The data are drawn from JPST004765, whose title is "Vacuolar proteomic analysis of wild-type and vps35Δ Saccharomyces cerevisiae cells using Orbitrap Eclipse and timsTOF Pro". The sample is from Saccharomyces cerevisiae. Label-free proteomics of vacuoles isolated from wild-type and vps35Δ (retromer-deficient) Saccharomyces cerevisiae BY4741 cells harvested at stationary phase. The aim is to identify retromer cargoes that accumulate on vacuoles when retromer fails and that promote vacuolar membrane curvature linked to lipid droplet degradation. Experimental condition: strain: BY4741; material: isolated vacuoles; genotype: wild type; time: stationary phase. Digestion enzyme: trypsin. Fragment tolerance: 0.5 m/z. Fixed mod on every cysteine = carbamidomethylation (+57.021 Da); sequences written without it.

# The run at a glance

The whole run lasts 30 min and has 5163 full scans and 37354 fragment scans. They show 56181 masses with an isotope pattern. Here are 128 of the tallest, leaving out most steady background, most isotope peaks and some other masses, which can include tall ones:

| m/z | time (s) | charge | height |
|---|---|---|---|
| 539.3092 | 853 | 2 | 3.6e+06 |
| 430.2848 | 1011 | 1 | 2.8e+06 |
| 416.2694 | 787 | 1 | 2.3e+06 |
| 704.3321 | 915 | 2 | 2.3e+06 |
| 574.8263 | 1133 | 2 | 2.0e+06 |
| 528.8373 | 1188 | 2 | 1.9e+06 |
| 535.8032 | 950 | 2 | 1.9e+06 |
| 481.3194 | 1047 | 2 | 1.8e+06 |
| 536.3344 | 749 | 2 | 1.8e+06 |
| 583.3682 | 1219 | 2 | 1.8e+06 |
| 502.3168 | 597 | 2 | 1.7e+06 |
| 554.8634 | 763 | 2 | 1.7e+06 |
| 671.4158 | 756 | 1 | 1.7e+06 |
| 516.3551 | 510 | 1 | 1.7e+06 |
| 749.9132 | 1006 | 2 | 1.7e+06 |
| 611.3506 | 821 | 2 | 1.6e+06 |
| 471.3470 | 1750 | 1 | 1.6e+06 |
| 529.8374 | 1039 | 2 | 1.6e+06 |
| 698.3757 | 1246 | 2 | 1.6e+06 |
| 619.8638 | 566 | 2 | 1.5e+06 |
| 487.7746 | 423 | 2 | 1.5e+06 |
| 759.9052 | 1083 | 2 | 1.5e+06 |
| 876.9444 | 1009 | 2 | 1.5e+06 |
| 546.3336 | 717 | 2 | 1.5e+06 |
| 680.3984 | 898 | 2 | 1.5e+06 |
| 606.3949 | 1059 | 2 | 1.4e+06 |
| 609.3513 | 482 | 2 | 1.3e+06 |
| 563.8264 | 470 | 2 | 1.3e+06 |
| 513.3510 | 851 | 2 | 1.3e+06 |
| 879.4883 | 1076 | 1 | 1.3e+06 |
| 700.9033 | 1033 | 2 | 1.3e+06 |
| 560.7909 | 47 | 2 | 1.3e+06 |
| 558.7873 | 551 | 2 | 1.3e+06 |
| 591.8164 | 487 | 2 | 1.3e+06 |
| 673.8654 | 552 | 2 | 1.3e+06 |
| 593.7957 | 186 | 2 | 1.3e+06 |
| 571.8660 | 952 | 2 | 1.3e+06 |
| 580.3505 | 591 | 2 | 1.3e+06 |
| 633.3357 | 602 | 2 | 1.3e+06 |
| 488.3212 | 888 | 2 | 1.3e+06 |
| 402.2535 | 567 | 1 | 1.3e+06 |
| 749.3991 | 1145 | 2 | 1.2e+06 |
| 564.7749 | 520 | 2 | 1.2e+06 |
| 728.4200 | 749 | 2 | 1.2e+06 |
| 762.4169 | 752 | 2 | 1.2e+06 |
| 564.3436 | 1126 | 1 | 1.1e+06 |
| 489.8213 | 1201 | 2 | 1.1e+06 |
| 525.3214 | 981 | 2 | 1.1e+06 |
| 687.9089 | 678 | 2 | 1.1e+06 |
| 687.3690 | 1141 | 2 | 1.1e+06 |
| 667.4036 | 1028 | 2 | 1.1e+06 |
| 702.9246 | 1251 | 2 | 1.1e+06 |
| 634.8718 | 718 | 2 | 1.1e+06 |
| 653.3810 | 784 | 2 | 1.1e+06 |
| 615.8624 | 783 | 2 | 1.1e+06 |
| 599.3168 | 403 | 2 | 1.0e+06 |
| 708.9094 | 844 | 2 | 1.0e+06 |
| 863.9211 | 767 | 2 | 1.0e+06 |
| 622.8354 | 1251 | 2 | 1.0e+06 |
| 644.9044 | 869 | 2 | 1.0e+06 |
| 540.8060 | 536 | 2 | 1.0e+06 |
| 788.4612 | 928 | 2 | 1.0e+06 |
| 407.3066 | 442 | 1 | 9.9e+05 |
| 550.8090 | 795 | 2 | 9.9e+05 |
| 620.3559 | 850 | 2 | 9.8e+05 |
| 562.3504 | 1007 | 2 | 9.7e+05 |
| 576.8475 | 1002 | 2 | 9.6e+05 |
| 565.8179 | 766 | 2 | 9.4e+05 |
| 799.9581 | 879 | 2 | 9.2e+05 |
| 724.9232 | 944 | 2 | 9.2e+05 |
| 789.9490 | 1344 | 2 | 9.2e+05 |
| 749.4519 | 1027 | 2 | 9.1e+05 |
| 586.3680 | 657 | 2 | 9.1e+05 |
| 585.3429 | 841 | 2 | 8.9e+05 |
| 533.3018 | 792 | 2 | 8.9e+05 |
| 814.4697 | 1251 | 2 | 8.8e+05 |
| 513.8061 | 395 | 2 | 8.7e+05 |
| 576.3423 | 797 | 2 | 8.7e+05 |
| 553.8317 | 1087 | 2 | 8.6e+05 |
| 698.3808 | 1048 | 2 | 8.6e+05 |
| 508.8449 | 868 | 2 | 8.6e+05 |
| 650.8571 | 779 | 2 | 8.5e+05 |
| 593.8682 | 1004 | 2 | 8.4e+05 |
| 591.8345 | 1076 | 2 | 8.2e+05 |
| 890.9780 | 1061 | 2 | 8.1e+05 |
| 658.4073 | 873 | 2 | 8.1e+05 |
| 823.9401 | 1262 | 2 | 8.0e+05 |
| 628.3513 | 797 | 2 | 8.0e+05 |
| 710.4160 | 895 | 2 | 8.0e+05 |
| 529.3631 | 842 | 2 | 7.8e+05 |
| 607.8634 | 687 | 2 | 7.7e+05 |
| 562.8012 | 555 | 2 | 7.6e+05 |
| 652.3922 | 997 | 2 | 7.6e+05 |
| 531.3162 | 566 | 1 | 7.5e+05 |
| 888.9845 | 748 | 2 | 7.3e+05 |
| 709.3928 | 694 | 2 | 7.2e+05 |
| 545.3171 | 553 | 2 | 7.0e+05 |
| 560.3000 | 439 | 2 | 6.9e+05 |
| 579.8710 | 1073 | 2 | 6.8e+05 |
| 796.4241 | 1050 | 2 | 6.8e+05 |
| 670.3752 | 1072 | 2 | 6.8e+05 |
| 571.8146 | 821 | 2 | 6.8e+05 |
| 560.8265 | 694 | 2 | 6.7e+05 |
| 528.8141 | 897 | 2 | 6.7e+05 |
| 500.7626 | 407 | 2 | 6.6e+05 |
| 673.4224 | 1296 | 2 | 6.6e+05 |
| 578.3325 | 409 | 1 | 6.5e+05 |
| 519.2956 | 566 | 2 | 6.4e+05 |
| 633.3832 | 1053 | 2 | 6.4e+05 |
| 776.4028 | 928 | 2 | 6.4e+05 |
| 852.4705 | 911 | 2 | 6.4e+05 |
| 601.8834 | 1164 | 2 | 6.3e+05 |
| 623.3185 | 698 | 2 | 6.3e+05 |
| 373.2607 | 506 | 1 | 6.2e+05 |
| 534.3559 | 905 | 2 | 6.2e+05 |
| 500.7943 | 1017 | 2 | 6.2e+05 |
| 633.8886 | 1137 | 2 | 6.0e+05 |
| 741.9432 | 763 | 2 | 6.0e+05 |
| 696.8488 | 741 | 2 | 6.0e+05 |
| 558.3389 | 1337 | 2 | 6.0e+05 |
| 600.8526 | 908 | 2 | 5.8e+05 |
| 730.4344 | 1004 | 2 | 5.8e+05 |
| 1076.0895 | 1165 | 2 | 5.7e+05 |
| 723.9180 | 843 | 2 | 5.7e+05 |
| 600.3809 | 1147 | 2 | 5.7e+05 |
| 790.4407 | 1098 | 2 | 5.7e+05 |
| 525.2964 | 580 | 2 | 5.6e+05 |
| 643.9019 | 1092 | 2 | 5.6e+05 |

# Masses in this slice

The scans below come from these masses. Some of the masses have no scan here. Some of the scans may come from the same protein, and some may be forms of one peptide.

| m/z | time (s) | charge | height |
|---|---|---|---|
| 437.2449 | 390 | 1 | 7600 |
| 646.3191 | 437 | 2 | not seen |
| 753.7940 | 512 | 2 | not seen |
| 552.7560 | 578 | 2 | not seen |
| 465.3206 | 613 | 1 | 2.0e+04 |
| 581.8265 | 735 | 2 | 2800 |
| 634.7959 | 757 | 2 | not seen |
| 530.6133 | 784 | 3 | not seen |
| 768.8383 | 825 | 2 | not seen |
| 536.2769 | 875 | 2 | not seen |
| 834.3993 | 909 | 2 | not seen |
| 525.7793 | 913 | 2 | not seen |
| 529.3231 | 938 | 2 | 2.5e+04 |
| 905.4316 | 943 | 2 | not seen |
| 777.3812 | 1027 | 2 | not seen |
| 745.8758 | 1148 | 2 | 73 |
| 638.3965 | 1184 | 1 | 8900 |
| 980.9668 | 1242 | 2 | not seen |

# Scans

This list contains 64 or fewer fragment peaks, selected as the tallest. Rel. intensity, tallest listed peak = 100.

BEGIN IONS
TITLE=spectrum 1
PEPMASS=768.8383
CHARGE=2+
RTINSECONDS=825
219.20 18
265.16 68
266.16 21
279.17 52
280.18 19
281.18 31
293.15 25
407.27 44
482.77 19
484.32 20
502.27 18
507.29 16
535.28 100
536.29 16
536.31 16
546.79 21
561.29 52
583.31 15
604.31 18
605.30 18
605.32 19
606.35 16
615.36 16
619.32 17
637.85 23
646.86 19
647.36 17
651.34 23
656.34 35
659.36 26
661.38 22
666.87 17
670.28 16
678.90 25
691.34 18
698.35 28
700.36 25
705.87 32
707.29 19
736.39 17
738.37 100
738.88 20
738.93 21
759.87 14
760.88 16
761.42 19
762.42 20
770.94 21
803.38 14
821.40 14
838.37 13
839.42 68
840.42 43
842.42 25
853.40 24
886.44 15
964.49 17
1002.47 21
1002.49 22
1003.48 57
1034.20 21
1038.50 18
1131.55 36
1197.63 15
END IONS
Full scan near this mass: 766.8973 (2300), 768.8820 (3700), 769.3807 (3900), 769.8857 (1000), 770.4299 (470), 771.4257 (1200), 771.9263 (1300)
Explained peaks: 279.17 = y2; 407.27 = y3; 536.31 = y4; 651.34 = y5; 738.37 = y6; 839.42 = y7; 1002.49 = y8; 1131.55 = y9; 293.15 = b2; 535.28 = b4; 698.35 = b5; 886.44 = b7; 821.40 = y7-H2O; 265.16 = a2; 507.29 = a4; 670.28 = a5; 759.87 = prec-H2O++; 840.42 = y7 isotope
Candidate: YEIEYTSDEKPY
Est. probability: 0.99
From: Endopolyphosphatase (PPN1, Q04119)

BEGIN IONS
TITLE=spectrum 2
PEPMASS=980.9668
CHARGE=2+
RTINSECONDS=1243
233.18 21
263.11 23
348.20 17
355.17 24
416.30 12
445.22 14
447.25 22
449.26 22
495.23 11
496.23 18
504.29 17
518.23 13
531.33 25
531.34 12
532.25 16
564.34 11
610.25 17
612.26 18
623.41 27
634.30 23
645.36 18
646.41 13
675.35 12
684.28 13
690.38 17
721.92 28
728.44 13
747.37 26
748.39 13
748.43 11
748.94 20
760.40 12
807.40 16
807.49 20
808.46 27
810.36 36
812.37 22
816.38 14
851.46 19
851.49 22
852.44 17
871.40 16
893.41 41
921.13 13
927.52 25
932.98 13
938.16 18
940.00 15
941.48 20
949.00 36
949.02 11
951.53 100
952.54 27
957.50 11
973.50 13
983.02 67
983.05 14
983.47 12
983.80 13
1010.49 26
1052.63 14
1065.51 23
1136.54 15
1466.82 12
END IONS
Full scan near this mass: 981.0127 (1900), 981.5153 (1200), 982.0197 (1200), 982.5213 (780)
Explained peaks: 416.30 = y4; 531.33 = y5; 807.49 = y7; 951.53 = y9; 1466.82 = y14; 348.20 = b3; 495.23 = b4; 610.25 = b5; 810.36 = b7; 1010.49 = b9; 893.41 = b8-H2O; 1136.54 = b11-H2O; 233.18 = a2; 952.54 = y9 isotope
Candidate: PYSM(ox)DSLTVGSYLDLAGR
Est. probability: 0.85
Not ruled out: something unlisted - 0.15
From: Endopolyphosphatase (PPN1, Q04119)

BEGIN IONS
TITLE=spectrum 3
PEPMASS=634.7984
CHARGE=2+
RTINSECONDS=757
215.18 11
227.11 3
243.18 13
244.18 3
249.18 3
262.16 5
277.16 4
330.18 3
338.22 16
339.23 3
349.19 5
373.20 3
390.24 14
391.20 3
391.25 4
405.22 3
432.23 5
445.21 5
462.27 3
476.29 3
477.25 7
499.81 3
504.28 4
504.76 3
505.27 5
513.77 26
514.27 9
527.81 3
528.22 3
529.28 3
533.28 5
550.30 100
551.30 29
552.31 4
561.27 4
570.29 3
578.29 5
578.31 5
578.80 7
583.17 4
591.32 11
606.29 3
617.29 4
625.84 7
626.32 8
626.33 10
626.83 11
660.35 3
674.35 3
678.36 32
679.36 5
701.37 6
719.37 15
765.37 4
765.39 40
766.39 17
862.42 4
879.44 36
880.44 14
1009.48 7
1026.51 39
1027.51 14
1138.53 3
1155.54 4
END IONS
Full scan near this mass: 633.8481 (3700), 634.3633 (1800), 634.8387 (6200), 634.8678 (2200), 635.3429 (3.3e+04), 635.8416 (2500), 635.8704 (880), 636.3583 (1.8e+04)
Explained peaks: 338.22 = y2; 550.30 = y4; 678.36 = y5; 765.39 = y6; 879.44 = y7; 1026.51 = y8; 513.77 = y8++; 1155.54 = y9; 578.31 = y9++; 243.18 = b2; 390.24 = b3; 504.28 = b4; 591.32 = b5; 719.37 = b6; 533.28 = y4-NH3; 660.35 = y5-H2O; 862.42 = y7-NH3; 1009.48 = y8-NH3; 1138.53 = y9-NH3; 701.37 = b6-H2O; 215.18 = a2; 476.29 = a4; 625.84 = prec-H2O++; 391.20 = b3 isotope; 551.30 = y4 isotope; 679.36 = y5 isotope; 766.39 = y6 isotope; 880.44 = y7 isotope; 1027.51 = y8 isotope
Candidate: LEFNSQPDYR
Est. probability: 0.99
From: Ketol-acid reductoisomerase, mitochondrial (ILV5, P06168)

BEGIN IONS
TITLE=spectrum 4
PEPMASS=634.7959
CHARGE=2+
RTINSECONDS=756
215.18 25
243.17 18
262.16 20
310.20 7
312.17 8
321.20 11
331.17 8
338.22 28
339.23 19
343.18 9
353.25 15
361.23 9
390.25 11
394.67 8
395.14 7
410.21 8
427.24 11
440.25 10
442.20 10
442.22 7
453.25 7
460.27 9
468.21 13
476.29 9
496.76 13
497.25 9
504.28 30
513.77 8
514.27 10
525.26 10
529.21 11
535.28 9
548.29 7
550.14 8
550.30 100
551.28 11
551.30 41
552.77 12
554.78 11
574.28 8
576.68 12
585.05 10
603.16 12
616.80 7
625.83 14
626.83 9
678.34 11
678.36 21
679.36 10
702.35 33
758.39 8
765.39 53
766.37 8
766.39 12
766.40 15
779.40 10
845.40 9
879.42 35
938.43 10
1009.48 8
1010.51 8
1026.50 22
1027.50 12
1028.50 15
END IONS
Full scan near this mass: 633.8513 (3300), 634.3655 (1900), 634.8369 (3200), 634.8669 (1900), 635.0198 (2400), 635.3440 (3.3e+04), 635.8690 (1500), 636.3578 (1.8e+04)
Same precursor as scan 3 and at about the same time. Recurring here: scan 3's b4, y2, y4, y5, y6, y7, y8 and y8++.
Explained peaks: 338.22 = y2; 453.25 = y3; 550.30 = y4; 678.36 = y5; 765.39 = y6; 879.42 = y7; 440.25 = y7++; 1026.50 = y8; 513.77 = y8++; 243.17 = b2; 390.25 = b3; 504.28 = b4; 321.20 = y2-NH3; 1009.48 = y8-NH3; 574.28 = b5-NH3; 702.35 = b6-NH3; 215.18 = a2; 476.29 = a4; 625.83 = prec-H2O++; 551.28 = y4 isotope; 679.36 = y5 isotope; 766.37 = y6 isotope; 1027.50 = y8 isotope
Candidate: LEFNSQPDYR
Est. probability: 0.99
From: Ketol-acid reductoisomerase, mitochondrial (ILV5, P06168)

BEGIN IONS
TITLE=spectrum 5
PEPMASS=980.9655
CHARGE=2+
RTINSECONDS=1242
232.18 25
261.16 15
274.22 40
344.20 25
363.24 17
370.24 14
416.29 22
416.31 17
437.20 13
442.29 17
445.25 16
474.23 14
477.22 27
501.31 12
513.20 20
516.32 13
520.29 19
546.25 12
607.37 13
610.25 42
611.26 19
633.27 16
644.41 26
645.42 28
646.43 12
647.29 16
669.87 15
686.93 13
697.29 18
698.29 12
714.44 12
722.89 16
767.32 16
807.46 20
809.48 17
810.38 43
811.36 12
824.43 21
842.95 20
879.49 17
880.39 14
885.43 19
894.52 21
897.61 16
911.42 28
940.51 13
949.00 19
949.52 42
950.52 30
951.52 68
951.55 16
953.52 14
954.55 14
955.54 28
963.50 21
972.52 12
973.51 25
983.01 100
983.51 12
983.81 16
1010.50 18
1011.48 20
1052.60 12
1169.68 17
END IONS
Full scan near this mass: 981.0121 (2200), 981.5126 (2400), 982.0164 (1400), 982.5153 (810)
Same precursor as scan 2 and at about the same time. Shared peaks include scan 2's b5, b7, b9, y4, y7 and y9.
Explained peaks: 232.18 = y2; 416.29 = y4; 644.41 = y6; 807.46 = y7; 894.52 = y8; 951.52 = y9; 261.16 = b2; 610.25 = b5; 697.29 = b6; 810.38 = b7; 911.42 = b8; 1010.50 = b9; 477.22 = b4-H2O; 611.26 = b5 isotope; 811.36 = b7 isotope
Candidate: PYSM(ox)DSLTVGSYLDLAGR
Est. probability: 0.99
From: Endopolyphosphatase (PPN1, Q04119)

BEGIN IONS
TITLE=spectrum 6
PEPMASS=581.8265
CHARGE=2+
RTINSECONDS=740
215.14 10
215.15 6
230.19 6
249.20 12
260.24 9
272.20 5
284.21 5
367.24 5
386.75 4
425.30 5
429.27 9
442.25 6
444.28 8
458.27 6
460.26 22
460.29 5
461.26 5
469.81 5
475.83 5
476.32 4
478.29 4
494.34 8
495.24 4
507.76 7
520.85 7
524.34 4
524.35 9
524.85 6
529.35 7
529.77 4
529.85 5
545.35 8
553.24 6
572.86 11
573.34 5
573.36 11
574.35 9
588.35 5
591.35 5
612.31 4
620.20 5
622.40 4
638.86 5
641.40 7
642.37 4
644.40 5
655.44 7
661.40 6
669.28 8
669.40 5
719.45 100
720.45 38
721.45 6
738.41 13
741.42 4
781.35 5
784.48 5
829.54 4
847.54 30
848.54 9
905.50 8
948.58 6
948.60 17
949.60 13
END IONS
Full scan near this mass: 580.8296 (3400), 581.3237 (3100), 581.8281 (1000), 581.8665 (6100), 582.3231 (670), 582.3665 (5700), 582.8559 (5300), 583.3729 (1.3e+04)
Explained peaks: 260.24 = y2; 494.34 = y4; 622.40 = y5; 719.45 = y6; 847.54 = y7; 948.60 = y8; 215.14 = b2; 444.28 = b4; 669.28 = b6; 476.32 = y4-H2O; 829.54 = y7-H2O; 738.41 = b7-H2O; 641.40 = a6; 524.35 = b5-NH3 or y9++; 572.86 = prec-H2O++; 720.45 = y6 isotope; 848.54 = y7 isotope
Candidate: DVTKPQSFIK
Est. probability: 0.99
From: Vacuolar protein sorting-associated protein 21 (VPS21, P36017)

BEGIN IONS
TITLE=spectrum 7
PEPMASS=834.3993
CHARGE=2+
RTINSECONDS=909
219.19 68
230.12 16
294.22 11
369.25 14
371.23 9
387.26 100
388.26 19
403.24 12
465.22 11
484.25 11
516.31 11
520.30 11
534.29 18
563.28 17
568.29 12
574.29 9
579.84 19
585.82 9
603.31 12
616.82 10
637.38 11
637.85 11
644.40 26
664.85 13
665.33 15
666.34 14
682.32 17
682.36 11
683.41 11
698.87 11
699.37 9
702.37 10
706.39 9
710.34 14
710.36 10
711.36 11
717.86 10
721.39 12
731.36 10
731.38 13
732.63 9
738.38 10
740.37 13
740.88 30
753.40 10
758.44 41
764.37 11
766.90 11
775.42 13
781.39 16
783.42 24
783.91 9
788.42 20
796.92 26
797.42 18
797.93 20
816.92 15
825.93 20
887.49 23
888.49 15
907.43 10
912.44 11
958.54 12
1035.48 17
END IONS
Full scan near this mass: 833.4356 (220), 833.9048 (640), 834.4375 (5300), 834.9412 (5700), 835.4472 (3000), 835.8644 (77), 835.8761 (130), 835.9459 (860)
Explained peaks: 387.26 = y4; 516.31 = y5; 644.40 = y6; 758.44 = y7; 887.49 = y8; 958.54 = y9; 563.28 = b5; 710.34 = b6; 781.39 = b7; 369.25 = y4-H2O; 764.37 = b7-NH3; 219.19 = a2; 682.32 = a6; 388.26 = y4 isotope; 888.49 = y8 isotope
Candidate: FVSNDFAENKEPTIG
Est. probability: 0.99
From: Vacuolar protein sorting-associated protein 21 (VPS21, P36017)

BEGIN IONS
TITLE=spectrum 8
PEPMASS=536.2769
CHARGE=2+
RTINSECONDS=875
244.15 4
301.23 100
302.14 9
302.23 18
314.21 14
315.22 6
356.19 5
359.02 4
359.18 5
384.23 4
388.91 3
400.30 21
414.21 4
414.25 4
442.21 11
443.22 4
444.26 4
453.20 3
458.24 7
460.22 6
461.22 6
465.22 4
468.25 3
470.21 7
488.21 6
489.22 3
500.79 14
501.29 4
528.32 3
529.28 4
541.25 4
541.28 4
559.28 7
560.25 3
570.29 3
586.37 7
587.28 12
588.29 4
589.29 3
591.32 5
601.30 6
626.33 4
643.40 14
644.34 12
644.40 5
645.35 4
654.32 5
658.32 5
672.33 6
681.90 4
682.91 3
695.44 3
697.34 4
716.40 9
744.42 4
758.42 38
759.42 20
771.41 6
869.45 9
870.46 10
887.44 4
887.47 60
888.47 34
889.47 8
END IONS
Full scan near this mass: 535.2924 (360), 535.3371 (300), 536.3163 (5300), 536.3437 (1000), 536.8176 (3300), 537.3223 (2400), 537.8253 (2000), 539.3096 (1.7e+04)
Explained peaks: 301.23 = y3; 400.30 = y4; 586.37 = y5; 643.40 = y6; 758.42 = y7; 887.47 = y8; 500.79 = y9++; 314.21 = b3; 672.33 = b6; 771.41 = b7; 626.33 = y6-NH3; 869.45 = y8-H2O; 870.46 = y8-NH3; 468.25 = b5-H2O; 654.32 = b6-H2O; 458.24 = a5; 759.42 = y7 isotope; 888.47 = y8 isotope
Candidate: AIEDGWVPGK
Est. probability: 0.99
From: Ketol-acid reductoisomerase, mitochondrial (ILV5, P06168)

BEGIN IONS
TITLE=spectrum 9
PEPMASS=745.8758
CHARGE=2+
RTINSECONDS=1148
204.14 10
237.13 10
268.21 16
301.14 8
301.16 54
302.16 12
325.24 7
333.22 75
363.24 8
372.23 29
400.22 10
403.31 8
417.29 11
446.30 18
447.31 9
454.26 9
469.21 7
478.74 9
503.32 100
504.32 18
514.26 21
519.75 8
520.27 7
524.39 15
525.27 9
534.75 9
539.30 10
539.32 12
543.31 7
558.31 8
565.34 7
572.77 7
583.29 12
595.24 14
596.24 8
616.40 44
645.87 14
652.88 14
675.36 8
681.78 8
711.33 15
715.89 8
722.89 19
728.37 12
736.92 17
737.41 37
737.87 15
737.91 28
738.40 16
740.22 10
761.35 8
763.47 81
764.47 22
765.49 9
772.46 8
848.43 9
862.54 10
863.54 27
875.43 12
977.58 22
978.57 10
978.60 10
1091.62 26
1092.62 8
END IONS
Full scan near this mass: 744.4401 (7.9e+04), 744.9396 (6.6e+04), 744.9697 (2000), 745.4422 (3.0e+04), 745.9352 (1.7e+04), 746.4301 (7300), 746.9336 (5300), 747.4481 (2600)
Explained peaks: 333.22 = y3; 446.30 = y4; 503.32 = y5; 616.40 = y6; 763.47 = y7; 862.54 = y8; 977.58 = y9; 1091.62 = y10; 652.88 = y12++; 301.16 = b3; 400.22 = b4; 514.26 = b5; 728.37 = b7; 875.43 = b8; 711.33 = b7-NH3; 372.23 = a4; 736.92 = prec-H2O++; 504.32 = y5 isotope; 764.47 = y7 isotope; 978.57 = y9 isotope; 1092.62 = y10 isotope
Candidate: GENVNDVFLGIGEK
Est. probability: 0.99
From: Vacuolar protein sorting-associated protein 21 (VPS21, P36017)

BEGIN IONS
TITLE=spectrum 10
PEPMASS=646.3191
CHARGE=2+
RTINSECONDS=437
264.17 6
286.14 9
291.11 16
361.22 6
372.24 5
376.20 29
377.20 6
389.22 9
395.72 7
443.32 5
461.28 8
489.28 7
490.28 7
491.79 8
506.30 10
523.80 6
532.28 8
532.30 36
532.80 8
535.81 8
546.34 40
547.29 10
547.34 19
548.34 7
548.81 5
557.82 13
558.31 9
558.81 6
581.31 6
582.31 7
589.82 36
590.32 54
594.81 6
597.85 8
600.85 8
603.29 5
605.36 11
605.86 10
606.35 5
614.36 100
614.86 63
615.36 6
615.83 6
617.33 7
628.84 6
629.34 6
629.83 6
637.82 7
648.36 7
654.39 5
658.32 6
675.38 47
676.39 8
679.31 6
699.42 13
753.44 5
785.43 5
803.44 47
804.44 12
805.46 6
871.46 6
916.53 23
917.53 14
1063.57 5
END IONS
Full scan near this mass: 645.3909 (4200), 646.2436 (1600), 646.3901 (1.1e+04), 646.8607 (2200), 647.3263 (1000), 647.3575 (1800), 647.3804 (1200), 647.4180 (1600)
Explained peaks: 546.34 = y5; 675.38 = y6; 803.44 = y7; 916.53 = y8; 1063.57 = y9; 532.30 = y9++; 589.82 = y10++; 376.20 = b3; 617.33 = b5; 286.14 = y2-NH3; 658.32 = y6-NH3; 461.28 = a4; 377.20 = b3 isotope; 547.29 = y5 isotope; 676.39 = y6 isotope; 804.44 = y7 isotope; 917.53 = y8 isotope
Candidate: IDM(ox)LQEGGERK
Est. probability: 0.99
From: Vacuolar protein sorting-associated protein 21 (VPS21, P36017)

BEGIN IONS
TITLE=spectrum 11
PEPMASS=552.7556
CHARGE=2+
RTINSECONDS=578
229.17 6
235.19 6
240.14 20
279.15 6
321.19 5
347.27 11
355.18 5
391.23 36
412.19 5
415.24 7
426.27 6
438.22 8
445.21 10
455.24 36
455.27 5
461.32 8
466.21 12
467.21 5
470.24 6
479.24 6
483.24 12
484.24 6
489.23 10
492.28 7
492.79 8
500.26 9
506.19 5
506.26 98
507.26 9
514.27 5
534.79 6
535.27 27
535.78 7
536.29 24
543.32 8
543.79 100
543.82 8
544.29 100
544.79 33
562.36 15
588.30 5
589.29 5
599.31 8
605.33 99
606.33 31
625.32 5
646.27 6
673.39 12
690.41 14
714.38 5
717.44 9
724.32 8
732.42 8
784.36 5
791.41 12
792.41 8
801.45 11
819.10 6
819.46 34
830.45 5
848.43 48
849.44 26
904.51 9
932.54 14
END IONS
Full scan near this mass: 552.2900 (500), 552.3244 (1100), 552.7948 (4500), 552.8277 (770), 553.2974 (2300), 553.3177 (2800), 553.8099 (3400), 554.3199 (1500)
Explained peaks: 391.23 = y3; 506.26 = y4; 605.33 = y5; 791.41 = y6; 848.43 = y7; 500.26 = b4; 599.31 = b5; 714.38 = b6; 801.45 = b7; 588.30 = y5-NH3; 830.45 = y7-H2O; 240.14 = b2-NH3; 483.24 = b4-NH3; 784.36 = b7-NH3; 229.17 = a2; 543.79 = prec-H2O++; 507.26 = y4 isotope; 606.33 = y5 isotope; 849.44 = y7 isotope
Candidate: QQGWVDSER
Est. probability: 0.99
From: Protein SNA4 (SNA4, Q07549)

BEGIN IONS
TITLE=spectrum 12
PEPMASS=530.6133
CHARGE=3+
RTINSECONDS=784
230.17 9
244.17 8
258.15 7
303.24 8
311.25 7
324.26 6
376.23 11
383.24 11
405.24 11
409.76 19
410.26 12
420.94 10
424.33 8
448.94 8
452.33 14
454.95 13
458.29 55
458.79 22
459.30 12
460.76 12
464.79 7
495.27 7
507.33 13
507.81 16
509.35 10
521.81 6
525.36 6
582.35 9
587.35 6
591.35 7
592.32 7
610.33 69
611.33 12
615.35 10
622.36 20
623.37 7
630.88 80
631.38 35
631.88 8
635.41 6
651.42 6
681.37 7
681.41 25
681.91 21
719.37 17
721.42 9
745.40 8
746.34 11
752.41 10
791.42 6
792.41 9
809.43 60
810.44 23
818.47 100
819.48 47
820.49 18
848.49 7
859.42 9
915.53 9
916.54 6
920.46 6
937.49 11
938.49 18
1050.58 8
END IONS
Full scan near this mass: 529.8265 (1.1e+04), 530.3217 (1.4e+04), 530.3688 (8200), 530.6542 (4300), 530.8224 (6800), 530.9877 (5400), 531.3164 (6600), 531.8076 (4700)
Explained peaks: 376.23 = y3; 610.33 = y5; 752.41 = y7; 809.43 = y8; 405.24 = y8++; 937.49 = y9; 1050.58 = y10; 582.35 = y11++; 630.88 = y12++; 746.34 = y14++; 244.17 = y2-NH3; 495.27 = y4-H2O; 791.42 = y8-H2O; 920.46 = y9-NH3; 635.41 = b6-H2O; 681.41 = y6 or y13++; 611.33 = y5 isotope; 810.44 = y8 isotope
Candidate: VETPLLQGAAPHDNK
Est. probability: 0.99
From: Protein SNA4 (SNA4, Q07549)

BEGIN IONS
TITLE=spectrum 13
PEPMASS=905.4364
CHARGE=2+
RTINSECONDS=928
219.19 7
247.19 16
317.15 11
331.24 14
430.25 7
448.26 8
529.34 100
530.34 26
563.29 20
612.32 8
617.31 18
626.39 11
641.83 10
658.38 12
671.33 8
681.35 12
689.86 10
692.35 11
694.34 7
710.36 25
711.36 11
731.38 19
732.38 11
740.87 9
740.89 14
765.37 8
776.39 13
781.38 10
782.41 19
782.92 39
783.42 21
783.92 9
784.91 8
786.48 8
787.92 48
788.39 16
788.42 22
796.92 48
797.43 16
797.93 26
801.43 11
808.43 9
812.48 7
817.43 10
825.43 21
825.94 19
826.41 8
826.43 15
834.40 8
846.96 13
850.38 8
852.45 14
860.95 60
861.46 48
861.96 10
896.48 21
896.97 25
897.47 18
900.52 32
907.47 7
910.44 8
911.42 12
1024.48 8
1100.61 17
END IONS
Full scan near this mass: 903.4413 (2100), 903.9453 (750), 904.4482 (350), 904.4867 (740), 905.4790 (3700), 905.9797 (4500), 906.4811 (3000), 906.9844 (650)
Compared with scan 7, the neutral mass is about 142.07 Da heavier. Shared peaks include scan 7's b5, b6 and b7. Shifted by that mass: that scan's y4 to 529.34 (y6 here), y5 to 658.38 (y7 here), y6 to 786.48 (y8 here), y7 to 900.52 (y9 here), y9 to 1100.61 (y11 here).
Explained peaks: 331.24 = y4; 529.34 = y6; 658.38 = y7; 786.48 = y8; 900.52 = y9; 1100.61 = y11; 782.41 = y15++; 247.19 = b2; 448.26 = b4; 563.29 = b5; 710.36 = b6; 781.38 = b7; 910.44 = b8; 1024.48 = b9; 796.92 = b14++; 860.95 = b16++; 430.25 = b4-H2O; 692.35 = b6-H2O; 219.19 = a2; 896.48 = prec-H2O++; 530.34 = y6 isotope; 711.36 = b6 isotope
Candidate: FVSNDFAENKEPTIGAA
Est. probability: 0.99
From: Vacuolar protein sorting-associated protein 21 (VPS21, P36017)

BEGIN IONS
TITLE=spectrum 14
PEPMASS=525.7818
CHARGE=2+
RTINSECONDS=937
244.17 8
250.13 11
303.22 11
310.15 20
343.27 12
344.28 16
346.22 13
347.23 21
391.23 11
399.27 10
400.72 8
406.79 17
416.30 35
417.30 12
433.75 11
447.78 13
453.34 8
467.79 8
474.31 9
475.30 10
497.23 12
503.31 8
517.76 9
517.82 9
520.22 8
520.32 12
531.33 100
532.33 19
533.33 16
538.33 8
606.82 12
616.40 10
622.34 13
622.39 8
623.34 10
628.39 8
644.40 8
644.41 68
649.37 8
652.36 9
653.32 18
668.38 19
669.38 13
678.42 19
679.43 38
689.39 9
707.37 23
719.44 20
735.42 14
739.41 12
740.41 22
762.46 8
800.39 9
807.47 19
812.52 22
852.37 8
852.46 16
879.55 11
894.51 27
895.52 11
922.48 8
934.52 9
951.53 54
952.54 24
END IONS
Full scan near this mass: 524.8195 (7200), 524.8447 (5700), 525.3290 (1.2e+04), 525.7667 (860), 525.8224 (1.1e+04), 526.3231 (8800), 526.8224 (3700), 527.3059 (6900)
Compared with scan 5, the neutral mass is about 910.37 Da lighter. The peaks in common include scan 5's y4, y6, y7, y8 and y9.
Explained peaks: 303.22 = y3; 416.30 = y4; 531.33 = y5; 644.41 = y6; 807.47 = y7; 894.51 = y8; 447.78 = y8++; 951.53 = y9; 244.17 = b3; 520.32 = b5; 399.27 = y4-NH3; 934.52 = y9-NH3; 417.30 = y4 isotope; 532.33 = y5 isotope; 895.52 = y8 isotope; 952.54 = y9 isotope
Candidate: VGSYLDLAGR
Est. probability: 0.99
From: Endopolyphosphatase (PPN1, Q04119)

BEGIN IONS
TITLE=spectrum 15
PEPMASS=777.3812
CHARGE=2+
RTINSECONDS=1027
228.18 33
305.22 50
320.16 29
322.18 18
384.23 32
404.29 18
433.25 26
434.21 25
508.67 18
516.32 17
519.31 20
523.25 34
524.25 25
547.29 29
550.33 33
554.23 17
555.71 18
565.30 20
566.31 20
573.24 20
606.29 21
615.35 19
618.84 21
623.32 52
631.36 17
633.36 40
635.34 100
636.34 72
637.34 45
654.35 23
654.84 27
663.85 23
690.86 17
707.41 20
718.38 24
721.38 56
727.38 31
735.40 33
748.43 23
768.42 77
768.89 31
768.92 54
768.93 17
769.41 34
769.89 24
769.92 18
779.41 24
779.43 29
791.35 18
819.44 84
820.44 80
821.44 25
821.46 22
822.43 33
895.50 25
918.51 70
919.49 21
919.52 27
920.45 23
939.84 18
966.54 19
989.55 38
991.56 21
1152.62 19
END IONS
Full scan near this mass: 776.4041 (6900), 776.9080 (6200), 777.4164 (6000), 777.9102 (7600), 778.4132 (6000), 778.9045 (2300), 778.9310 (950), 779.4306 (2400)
Explained peaks: 305.22 = y3; 404.29 = y4; 519.31 = y5; 633.36 = y6; 819.44 = y7; 918.51 = y8; 989.55 = y9; 1152.62 = y10; 663.85 = y12++; 228.18 = b2; 565.30 = b5; 735.40 = b7; 615.35 = y6-H2O; 384.23 = b4-H2O; 547.29 = b5-H2O; 718.38 = b7-NH3; 707.41 = a7; 768.42 = prec-H2O++; 919.49 = y8 isotope
Candidate: INSSYAVWNDVTGK
Est. probability: 0.99
From: Ketol-acid reductoisomerase, mitochondrial (ILV5, P06168)

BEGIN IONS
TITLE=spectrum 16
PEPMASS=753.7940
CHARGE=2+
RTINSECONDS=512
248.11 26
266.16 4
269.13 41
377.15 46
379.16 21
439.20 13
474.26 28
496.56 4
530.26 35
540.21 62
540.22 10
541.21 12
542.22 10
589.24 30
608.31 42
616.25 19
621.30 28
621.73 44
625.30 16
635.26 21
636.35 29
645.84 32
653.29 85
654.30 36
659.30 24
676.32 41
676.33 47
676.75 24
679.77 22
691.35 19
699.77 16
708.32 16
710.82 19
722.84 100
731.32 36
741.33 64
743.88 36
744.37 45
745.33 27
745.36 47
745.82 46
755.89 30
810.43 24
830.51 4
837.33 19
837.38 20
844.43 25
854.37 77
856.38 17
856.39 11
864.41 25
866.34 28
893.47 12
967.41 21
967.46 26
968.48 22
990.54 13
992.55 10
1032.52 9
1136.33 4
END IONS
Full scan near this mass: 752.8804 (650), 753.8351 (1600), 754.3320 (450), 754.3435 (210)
Explained peaks: 854.37 = y7; 967.46 = y8; 248.11 = b2; 377.15 = b3; 540.21 = b4; 625.30 = a5; 635.26 = b5-H2O or y5-H2O; 653.29 = y5 or b5; 837.33 = b7-NH3 or y7-NH3
Candidate: SCEYINSSDEM(ox)R
Est. probability: 0.90
From: Killer toxin-resistance protein 5 (KRE5, P22023)

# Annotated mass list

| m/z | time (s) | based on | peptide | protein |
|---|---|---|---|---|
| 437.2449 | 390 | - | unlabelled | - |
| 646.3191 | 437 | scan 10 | IDM(ox)LQEGGERK | VPS21 |
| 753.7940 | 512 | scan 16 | SCEYINSSDEM(ox)R | KRE5 |
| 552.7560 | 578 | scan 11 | QQGWVDSER | SNA4 |
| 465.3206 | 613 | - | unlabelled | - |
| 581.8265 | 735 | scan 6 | DVTKPQSFIK | VPS21 |
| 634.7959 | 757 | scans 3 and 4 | LEFNSQPDYR | ILV5 |
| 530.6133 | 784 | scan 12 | VETPLLQGAAPHDNK | SNA4 |
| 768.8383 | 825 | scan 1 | YEIEYTSDEKPY | PPN1 |
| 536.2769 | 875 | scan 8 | AIEDGWVPGK | ILV5 |
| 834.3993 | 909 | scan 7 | FVSNDFAENKEPTIG | VPS21 |
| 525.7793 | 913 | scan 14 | VGSYLDLAGR | PPN1 |
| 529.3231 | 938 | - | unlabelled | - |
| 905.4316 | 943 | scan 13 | FVSNDFAENKEPTIGAA | VPS21 |
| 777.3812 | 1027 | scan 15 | INSSYAVWNDVTGK | ILV5 |
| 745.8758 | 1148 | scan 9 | GENVNDVFLGIGEK | VPS21 |
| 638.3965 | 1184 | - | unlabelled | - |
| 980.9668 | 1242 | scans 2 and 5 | PYSM(ox)DSLTVGSYLDLAGR | PPN1 |

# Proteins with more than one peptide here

- Scans 1, 2, 5 and 14: 3 peptides of Endopolyphosphatase (PPN1, Q04119). These scans cover residues 623-650 of its 674 residues.
- Scans 3, 4, 8 and 15: 3 peptides of Ketol-acid reductoisomerase, mitochondrial (ILV5, P06168). These scans cover residues 117-126, 213-226 and 356-365 of its 395 residues.
- Scans 6, 7, 9, 10 and 13: 5 peptides of Vacuolar protein sorting-associated protein 21 (VPS21, P36017). These scans cover residues 27-43, 88-97, 122-132 and 157-170 of its 210 residues.
- Scans 11 and 12: 2 peptides of Protein SNA4 (SNA4, Q07549). These scans cover residues 76-84 and 114-128 of its 140 residues.